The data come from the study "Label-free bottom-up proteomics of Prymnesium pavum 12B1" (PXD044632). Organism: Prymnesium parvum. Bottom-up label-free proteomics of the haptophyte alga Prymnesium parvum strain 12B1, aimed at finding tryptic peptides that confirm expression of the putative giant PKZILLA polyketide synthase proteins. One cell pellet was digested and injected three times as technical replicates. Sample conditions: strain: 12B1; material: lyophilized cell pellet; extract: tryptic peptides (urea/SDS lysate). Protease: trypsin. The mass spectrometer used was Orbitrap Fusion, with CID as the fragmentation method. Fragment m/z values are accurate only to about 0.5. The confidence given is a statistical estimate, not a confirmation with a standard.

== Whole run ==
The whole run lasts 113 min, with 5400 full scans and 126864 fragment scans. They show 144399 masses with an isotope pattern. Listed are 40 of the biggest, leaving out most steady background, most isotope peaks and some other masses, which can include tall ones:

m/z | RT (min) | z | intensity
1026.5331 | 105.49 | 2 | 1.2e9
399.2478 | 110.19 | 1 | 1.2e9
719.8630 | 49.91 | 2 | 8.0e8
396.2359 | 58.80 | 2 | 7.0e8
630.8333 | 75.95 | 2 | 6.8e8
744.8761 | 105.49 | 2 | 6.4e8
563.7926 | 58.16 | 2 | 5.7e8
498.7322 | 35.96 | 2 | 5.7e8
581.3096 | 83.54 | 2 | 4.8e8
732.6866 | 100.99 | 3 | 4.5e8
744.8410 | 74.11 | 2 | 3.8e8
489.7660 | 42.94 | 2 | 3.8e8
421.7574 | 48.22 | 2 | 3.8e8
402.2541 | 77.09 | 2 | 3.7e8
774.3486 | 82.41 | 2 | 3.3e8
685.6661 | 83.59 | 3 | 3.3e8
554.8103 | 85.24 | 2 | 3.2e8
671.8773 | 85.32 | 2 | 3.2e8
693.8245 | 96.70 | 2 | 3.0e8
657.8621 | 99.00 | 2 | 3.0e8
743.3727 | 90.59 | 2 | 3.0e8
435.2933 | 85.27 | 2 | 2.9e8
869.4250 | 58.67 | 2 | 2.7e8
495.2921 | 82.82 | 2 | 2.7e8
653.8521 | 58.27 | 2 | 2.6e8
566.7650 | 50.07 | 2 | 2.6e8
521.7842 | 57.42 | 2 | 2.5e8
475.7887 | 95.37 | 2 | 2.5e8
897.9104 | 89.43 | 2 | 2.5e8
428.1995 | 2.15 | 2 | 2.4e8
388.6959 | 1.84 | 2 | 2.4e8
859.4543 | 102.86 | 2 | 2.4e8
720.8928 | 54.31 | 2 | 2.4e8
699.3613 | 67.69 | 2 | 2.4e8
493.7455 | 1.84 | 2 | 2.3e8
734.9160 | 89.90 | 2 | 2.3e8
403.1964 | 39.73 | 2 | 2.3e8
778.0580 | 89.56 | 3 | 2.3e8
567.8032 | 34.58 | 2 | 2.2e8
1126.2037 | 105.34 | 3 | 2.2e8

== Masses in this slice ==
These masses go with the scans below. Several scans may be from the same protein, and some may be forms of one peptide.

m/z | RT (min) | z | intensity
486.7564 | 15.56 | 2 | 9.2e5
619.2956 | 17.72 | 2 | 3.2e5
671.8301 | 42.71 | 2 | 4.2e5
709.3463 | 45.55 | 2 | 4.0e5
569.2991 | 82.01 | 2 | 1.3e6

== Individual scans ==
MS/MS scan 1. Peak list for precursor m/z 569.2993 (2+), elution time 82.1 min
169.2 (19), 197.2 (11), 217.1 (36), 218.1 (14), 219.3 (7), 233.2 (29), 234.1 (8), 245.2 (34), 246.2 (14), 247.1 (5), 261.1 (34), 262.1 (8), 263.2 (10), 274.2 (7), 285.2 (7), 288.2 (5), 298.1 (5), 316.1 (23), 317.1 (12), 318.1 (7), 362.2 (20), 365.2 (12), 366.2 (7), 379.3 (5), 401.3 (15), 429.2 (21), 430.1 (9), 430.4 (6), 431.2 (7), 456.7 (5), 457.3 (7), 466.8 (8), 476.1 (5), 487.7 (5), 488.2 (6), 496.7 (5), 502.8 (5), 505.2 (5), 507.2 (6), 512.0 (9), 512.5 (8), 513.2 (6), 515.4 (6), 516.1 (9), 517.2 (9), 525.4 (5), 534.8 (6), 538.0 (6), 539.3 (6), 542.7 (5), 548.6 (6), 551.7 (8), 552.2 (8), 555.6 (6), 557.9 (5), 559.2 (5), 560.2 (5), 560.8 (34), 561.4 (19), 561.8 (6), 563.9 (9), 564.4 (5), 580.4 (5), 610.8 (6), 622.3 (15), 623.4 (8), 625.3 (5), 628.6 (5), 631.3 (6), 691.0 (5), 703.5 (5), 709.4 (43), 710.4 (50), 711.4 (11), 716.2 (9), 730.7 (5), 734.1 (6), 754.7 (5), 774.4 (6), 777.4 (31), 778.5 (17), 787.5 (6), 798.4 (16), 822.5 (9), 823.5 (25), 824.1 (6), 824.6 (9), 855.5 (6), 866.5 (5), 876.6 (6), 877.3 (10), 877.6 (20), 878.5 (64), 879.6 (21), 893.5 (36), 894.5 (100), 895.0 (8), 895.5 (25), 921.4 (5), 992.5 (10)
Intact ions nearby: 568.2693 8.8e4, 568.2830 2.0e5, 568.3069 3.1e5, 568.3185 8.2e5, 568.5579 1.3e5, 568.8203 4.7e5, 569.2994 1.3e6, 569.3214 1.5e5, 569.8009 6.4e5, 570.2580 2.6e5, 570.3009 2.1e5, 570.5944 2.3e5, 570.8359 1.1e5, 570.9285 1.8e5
Rank 1: LMALSDAAFAK
Confidence in the match: confident, 99%
Source protein: Uncharacterized protein (AB1Y20_022679, A0AB34JJN8)
Fragment ions:
| m/z | ion |
|---|---|
| 217.1 | a(2) |
| 245.2 | b(2) |
| 288.2 | a(3) |
| 298.1 | b(3)-H2O |
| 316.1 | b(3) |
| 365.2 | y(3) |
| 401.3 | a(4) |
| 429.2 | b(4) |
| 507.2 | y(5) |
| 516.1 | b(5) |
| 622.3 | y(6) |
| 631.3 | b(6) |
| 709.4 | y(7) |
| 822.5 | y(8) |
| 893.5 | y(9) |

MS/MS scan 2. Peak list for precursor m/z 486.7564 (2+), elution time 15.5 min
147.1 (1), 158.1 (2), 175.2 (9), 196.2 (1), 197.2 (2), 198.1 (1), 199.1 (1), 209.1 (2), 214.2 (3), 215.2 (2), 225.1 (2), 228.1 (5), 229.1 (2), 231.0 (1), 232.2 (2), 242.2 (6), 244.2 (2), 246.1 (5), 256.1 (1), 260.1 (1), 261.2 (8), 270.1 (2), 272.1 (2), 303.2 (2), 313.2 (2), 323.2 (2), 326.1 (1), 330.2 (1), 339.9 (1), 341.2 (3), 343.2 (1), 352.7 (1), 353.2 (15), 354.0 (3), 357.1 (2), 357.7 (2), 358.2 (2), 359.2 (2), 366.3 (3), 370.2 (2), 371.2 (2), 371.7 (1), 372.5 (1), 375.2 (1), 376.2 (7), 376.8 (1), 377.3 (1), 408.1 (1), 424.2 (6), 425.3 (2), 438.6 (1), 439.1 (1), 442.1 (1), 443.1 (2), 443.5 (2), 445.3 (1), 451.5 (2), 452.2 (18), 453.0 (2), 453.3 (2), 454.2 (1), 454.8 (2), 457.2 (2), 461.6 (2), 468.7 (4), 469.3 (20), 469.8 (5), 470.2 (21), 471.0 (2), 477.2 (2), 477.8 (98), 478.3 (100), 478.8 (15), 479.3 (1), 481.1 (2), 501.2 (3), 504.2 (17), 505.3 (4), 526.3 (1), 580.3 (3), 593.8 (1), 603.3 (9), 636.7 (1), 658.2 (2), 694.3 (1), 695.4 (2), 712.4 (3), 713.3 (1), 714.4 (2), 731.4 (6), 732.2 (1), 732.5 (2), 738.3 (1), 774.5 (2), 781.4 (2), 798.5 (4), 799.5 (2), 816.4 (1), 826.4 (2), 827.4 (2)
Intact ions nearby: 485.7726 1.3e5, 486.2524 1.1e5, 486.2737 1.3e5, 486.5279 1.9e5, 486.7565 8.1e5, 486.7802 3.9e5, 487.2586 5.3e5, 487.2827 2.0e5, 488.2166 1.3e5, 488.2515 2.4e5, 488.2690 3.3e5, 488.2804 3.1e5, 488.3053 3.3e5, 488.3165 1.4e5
Rank 1: QLQVQDNK
Confidence in the match: confident, 99%
Source protein: Uncharacterized protein (AB1Y20_022679, A0AB34JJN8)
Fragment ions:
| m/z | ion |
|---|---|
| 214.2 | a(2) |
| 225.1 | b(2)-NH3 |
| 242.2 | b(2) |
| 244.2 | y(2)-NH3 |
| 261.2 | y(2) |
| 353.2 | b(3)-NH3 |
| 354.0 | b(3)-NH3 M+1 |
| 366.3 | y(6)(2+) |
| 370.2 | b(3) |
| 376.2 | y(3) |
| 452.2 | b(4)-NH3 |
| 469.3 | b(4) |
| 477.8 | precursor-H2O(2+) |
| 504.2 | y(4) |
| 505.3 | y(4) M+1 |
| 580.3 | b(5)-NH3 |
| 603.3 | y(5) |
| 712.4 | b(6) |
| 713.3 | b(6) M+1 |
| 731.4 | y(6) |
| 798.5 | a(7) |

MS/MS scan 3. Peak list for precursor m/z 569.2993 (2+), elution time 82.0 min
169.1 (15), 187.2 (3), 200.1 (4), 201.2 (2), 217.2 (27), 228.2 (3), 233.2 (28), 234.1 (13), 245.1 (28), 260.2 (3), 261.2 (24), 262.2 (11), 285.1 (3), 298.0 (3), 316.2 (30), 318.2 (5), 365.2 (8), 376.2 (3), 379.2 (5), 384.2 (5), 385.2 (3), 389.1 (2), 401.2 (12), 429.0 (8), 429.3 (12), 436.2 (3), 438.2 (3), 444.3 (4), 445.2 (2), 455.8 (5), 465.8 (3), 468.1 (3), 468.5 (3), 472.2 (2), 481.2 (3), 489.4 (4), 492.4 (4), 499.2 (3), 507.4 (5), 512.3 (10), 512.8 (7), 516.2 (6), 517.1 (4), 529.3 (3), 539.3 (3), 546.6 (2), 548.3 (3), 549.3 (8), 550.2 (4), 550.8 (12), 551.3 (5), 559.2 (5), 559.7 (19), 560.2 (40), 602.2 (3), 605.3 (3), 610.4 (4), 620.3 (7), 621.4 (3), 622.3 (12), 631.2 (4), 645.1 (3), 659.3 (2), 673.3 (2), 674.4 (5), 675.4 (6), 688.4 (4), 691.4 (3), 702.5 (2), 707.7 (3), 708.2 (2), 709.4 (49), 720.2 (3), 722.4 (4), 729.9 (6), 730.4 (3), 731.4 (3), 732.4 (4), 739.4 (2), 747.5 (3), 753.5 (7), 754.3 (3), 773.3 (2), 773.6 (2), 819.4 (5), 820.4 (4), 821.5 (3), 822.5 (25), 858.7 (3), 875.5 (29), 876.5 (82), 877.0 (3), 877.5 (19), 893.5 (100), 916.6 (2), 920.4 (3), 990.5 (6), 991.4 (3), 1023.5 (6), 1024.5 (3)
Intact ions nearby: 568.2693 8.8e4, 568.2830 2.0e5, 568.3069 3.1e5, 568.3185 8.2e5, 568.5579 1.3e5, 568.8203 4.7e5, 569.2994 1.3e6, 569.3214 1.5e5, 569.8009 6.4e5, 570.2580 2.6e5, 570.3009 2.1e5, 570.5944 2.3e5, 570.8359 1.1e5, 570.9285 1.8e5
The same precursor as scan 1 and at about the same time. The peaks in common include that scan's b(4), b(5), y(3), y(5), y(6), y(7), y(8) and y(9).
Rank 1: LMALSDAAFAK
Confidence in the match: confident, 99%
Source protein: Uncharacterized protein (AB1Y20_022679, A0AB34JJN8)
Fragment ions:
| m/z | ion |
|---|---|
| 200.1 | y(2)-H2O |
| 217.2 | a(2) |
| 245.1 | b(2) |
| 316.2 | b(3) |
| 365.2 | y(3) |
| 401.2 | a(4) |
| 429.3 | b(4) |
| 436.2 | y(4) |
| 507.4 | y(5) |
| 516.2 | b(5) |
| 560.2 | precursor-H2O(2+) |
| 605.3 | y(6)-NH3 |
| 622.3 | y(6) |
| 691.4 | y(7)-H2O |
| 709.4 | y(7) |
| 822.5 | y(8) |
| 875.5 | y(9)-H2O |
| 876.5 | y(9)-NH3 |
| 893.5 | y(9) |
| 920.4 | b(9) |

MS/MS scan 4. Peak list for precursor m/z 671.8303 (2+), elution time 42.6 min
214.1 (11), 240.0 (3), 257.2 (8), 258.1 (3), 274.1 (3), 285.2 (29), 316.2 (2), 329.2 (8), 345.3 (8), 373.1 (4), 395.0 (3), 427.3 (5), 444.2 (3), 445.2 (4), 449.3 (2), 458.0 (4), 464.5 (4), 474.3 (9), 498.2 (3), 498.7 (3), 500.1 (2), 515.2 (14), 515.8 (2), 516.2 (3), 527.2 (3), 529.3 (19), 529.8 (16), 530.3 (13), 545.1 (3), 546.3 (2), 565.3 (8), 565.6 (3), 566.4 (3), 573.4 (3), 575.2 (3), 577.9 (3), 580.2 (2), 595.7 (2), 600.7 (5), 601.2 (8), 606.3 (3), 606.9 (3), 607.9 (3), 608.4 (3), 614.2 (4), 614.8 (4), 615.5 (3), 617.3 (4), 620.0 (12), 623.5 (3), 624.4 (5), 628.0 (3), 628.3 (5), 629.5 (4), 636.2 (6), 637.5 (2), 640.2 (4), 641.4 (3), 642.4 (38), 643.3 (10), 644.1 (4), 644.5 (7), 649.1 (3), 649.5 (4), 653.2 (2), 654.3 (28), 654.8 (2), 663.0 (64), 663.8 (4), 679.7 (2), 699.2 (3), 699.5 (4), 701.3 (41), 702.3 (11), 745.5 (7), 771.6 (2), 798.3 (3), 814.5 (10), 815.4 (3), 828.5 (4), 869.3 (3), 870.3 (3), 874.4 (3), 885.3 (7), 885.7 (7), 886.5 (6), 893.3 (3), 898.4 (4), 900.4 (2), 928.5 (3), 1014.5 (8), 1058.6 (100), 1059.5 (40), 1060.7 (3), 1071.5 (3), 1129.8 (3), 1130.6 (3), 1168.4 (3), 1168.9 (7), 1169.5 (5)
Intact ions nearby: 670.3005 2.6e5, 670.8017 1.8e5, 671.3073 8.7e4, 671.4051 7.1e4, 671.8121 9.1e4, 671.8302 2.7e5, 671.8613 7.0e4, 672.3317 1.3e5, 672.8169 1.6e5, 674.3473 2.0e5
Rank 1: AAAAPSEEAAEAVR
Confidence in the match: confident, 99%
Source protein: WW domain-containing protein (AB1Y20_015454, A0AB34JX89)
Fragment ions:
| m/z | ion |
|---|---|
| 214.1 | b(3) |
| 257.2 | a(4) or y(2)-NH3 |
| 274.1 | y(2) |
| 285.2 | b(4) |
| 345.3 | y(3) |
| 474.3 | y(4) |
| 529.8 | y(10)(2+) |
| 565.3 | y(11)(2+) |
| 601.2 | y(12)(2+) |
| 663.0 | precursor-H2O(2+) |
| 745.5 | y(7) |
| 1058.6 | y(10) |
| 1059.5 | y(10) M+1 |

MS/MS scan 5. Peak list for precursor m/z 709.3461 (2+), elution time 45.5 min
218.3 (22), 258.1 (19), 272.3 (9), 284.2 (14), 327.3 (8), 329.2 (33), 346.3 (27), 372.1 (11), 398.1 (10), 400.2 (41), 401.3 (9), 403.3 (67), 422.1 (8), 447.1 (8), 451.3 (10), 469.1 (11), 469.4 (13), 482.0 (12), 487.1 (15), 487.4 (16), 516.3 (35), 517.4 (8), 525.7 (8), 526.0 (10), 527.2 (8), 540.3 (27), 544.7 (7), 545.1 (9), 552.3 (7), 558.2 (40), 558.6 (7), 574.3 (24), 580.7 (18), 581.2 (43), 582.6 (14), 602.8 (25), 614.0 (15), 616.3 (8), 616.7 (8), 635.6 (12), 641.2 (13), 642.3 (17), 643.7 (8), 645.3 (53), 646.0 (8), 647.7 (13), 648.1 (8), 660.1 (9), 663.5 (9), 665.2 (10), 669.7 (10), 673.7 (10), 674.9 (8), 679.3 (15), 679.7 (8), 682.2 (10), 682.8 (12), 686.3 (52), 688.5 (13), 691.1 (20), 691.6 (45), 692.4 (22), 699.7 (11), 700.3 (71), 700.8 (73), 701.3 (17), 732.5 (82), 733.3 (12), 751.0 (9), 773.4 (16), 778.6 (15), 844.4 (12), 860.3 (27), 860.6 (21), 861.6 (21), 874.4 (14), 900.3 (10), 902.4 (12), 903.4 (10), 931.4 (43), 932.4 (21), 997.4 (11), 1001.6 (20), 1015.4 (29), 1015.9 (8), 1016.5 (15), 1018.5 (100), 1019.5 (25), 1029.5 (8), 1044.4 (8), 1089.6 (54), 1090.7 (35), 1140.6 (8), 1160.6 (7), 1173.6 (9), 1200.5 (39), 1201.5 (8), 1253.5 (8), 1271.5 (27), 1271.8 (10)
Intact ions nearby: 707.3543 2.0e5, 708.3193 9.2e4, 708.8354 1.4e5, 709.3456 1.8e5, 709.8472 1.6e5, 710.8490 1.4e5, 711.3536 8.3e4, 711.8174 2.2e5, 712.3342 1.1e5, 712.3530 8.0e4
Rank 1: ADAAASAQSELGQAK
Confidence in the match: confident, 99%
Source protein: WW domain-containing protein (AB1Y20_015454, A0AB34JX89)
Fragment ions:
| m/z | ion |
|---|---|
| 218.3 | y(2) |
| 258.1 | b(3) |
| 329.2 | b(4) |
| 346.3 | y(3) |
| 400.2 | b(5) |
| 401.3 | b(5) M+1 |
| 403.3 | y(4) |
| 469.1 | b(6)-H2O |
| 487.1 | b(6) |
| 516.3 | y(5) |
| 517.4 | y(5) M+1 |
| 540.3 | b(7)-H2O |
| 558.2 | b(7) |
| 581.2 | y(12)(2+) |
| 616.3 | y(13)(2+) |
| 645.3 | y(6) |
| 686.3 | b(8) |
| 700.3 | precursor-H2O(2+) |
| 732.5 | y(7) |
| 733.3 | y(7) M+1 |
| 773.4 | b(9) |
| 860.3 | y(8) |
| 902.4 | b(10) |
| 931.4 | y(9) |
| 932.4 | y(9) M+1 |
| 997.4 | b(11)-H2O |
| 1015.4 | b(11) |
| 1018.5 | y(10) |
| 1019.5 | y(10) M+1 |
| 1044.4 | a(12) |
| 1089.6 | y(11) |
| 1090.7 | y(11) M+1 |
| 1160.6 | y(12) |
| 1200.5 | b(13) |
| 1201.5 | b(13) M+1 |
| 1253.5 | b(14)-H2O |
| 1271.5 | b(14) |

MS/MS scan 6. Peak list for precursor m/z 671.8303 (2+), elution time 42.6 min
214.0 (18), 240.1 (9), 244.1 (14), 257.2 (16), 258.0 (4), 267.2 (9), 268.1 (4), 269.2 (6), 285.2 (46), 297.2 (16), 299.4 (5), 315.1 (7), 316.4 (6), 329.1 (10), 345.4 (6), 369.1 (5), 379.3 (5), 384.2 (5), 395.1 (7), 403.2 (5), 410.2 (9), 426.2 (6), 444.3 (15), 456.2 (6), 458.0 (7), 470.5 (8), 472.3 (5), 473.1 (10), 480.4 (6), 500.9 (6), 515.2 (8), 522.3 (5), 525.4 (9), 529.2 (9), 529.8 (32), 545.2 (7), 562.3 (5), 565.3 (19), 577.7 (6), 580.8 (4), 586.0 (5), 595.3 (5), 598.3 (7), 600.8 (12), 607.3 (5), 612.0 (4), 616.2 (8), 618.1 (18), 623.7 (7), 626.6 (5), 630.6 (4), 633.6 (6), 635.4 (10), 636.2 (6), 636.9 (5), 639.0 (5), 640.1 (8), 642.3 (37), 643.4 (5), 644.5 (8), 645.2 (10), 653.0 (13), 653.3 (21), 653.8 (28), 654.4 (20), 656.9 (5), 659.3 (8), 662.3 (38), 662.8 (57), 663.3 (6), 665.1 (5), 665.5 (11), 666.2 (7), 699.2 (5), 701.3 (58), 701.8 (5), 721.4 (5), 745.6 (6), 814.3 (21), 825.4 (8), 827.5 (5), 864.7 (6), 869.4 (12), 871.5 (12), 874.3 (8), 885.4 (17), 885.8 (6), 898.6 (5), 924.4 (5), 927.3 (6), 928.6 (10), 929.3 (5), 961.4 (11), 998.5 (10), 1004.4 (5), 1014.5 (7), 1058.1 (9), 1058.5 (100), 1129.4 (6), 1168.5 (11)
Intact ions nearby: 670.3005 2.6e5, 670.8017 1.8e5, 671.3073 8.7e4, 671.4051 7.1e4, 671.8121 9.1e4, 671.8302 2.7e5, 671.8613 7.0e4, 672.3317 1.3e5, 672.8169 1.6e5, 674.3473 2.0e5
The same precursor as scan 4 and at about the same time. Shared peaks include scan 4's b(3), b(4), y(10), y(10)(2+), y(11)(2+) and y(12)(2+).
Rank 1: AAAAPSEEAAEAVR
Confidence in the match: confident, 99%
Source protein: WW domain-containing protein (AB1Y20_015454, A0AB34JX89)
Fragment ions:
| m/z | ion |
|---|---|
| 214.0 | b(3) |
| 257.2 | a(4) or y(2)-NH3 |
| 267.2 | b(4)-H2O |
| 285.2 | b(4) |
| 456.2 | y(4)-H2O |
| 529.8 | y(10)(2+) |
| 545.2 | y(5) |
| 565.3 | y(11)(2+) |
| 600.8 | y(12)(2+) |
| 616.2 | y(6) |
| 662.8 | precursor-H2O(2+) |
| 869.4 | b(10) |
| 874.3 | y(8) |
| 961.4 | y(9) |
| 998.5 | b(11) |
| 1058.5 | y(10) |
| 1168.5 | b(13) |

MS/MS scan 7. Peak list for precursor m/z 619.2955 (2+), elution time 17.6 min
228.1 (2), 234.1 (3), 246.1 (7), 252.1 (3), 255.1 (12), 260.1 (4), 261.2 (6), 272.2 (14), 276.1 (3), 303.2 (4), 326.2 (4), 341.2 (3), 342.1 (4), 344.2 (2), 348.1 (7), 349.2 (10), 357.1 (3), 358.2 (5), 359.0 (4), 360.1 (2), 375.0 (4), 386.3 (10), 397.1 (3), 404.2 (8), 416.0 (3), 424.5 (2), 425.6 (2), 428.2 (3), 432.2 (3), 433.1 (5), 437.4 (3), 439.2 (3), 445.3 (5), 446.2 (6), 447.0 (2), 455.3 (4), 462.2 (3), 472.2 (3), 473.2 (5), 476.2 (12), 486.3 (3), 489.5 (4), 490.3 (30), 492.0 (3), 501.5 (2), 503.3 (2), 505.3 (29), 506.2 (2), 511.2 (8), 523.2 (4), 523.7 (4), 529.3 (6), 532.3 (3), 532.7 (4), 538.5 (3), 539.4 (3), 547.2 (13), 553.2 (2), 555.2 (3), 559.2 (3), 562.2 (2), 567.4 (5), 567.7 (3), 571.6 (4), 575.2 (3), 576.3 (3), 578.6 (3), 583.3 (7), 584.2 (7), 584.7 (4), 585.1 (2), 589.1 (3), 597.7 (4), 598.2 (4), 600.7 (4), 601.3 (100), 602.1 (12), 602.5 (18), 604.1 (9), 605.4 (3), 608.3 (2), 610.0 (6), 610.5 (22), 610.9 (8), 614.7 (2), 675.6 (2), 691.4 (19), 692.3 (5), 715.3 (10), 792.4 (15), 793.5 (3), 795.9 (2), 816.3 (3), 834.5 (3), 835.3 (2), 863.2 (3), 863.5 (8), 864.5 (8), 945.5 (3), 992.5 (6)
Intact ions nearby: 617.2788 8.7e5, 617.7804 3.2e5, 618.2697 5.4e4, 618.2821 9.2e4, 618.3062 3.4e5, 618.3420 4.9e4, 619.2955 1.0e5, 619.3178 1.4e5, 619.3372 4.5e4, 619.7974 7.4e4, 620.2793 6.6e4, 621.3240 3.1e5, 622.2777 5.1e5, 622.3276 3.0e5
Rank 1: SSAEATSVTEQK
Confidence in the match: confident, 99%
Source protein: WW domain-containing protein (AB1Y20_015454, A0AB34JX89)
Fragment ions:
| m/z | ion |
|---|---|
| 228.1 | b(3)-H2O |
| 246.1 | b(3) |
| 357.1 | b(4)-H2O |
| 386.3 | y(3)-H2O |
| 404.2 | y(3) |
| 428.2 | b(5)-H2O |
| 446.2 | b(5) |
| 447.0 | b(5) M+1 |
| 505.3 | y(4) |
| 506.2 | y(4) M+1 |
| 529.3 | b(6)-H2O |
| 547.2 | b(6) |
| 610.5 | precursor-H2O(2+) |
| 691.4 | y(6) |
| 692.3 | y(6) M+1 |
| 715.3 | b(8)-H2O |
| 792.4 | y(7) |
| 793.5 | y(7) M+1 |
| 863.5 | y(8) |
| 945.5 | b(10)-H2O |
| 992.5 | y(9) |

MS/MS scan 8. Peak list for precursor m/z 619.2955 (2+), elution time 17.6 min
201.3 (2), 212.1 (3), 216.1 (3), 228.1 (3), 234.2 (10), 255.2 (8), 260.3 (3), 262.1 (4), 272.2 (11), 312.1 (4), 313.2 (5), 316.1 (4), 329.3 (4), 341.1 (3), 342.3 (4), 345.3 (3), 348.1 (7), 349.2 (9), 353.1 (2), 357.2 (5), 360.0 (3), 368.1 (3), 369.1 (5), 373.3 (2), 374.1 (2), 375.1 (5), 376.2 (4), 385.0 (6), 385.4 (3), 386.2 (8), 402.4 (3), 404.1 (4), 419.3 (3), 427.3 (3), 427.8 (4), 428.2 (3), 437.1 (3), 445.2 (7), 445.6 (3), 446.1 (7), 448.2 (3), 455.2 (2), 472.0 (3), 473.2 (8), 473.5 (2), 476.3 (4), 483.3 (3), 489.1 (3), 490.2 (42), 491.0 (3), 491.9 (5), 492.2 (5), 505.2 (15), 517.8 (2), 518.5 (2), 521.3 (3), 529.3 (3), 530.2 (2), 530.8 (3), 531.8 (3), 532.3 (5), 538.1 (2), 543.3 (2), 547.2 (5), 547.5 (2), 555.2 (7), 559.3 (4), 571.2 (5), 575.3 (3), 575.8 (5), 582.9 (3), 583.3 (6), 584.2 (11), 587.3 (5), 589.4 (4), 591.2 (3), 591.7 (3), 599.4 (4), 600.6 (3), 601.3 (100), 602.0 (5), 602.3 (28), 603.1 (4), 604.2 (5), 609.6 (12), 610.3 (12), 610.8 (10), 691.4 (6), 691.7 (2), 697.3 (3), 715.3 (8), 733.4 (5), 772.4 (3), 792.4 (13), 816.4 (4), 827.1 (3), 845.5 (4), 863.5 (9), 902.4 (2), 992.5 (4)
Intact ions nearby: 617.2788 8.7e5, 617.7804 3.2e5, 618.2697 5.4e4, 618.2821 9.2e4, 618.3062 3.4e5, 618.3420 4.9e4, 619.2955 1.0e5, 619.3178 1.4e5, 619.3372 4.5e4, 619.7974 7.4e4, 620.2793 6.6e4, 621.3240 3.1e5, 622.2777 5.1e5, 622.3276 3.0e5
The same precursor as scan 7 and at about the same time. Shared peaks include that scan's b(6), y(3), y(4), y(6), y(7), y(8) and y(9).
Rank 1: SSAEATSVTEQK
Confidence in the match: confident, 99%
Source protein: WW domain-containing protein (AB1Y20_015454, A0AB34JX89)
Fragment ions:
| m/z | ion |
|---|---|
| 228.1 | b(3)-H2O |
| 375.1 | b(4) |
| 386.2 | y(3)-H2O |
| 404.1 | y(3) |
| 505.2 | y(4) |
| 547.2 | b(6) |
| 587.3 | y(5)-NH3 |
| 610.3 | precursor-H2O(2+) |
| 691.4 | y(6) |
| 715.3 | b(8)-H2O |
| 733.4 | b(8) |
| 792.4 | y(7) |
| 816.4 | b(9)-H2O |
| 863.5 | y(8) |
| 992.5 | y(9) |

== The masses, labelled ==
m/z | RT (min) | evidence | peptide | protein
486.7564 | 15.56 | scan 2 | QLQVQDNK | Uncharacterized protein (A0AB34JJN8)
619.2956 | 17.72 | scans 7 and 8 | SSAEATSVTEQK | WW domain-containing protein (A0AB34JX89)
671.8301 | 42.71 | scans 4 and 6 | AAAAPSEEAAEAVR | WW domain-containing protein (A0AB34JX89)
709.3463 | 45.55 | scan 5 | ADAAASAQSELGQAK | WW domain-containing protein (A0AB34JX89)
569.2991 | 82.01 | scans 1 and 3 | LMALSDAAFAK | Uncharacterized protein (A0AB34JJN8)

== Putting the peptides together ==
- Scans 1, 2 and 3: 2 peptides of Uncharacterized protein (AB1Y20_022679, A0AB34JJN8). These scans cover residues 132-142 and 239-246 of its 326 residues.
- Scans 4, 5, 6, 7 and 8: 3 peptides of WW domain-containing protein (AB1Y20_015454, A0AB34JX89). These scans cover residues 334-345, 385-399 and 536-549 of its 1137 residues.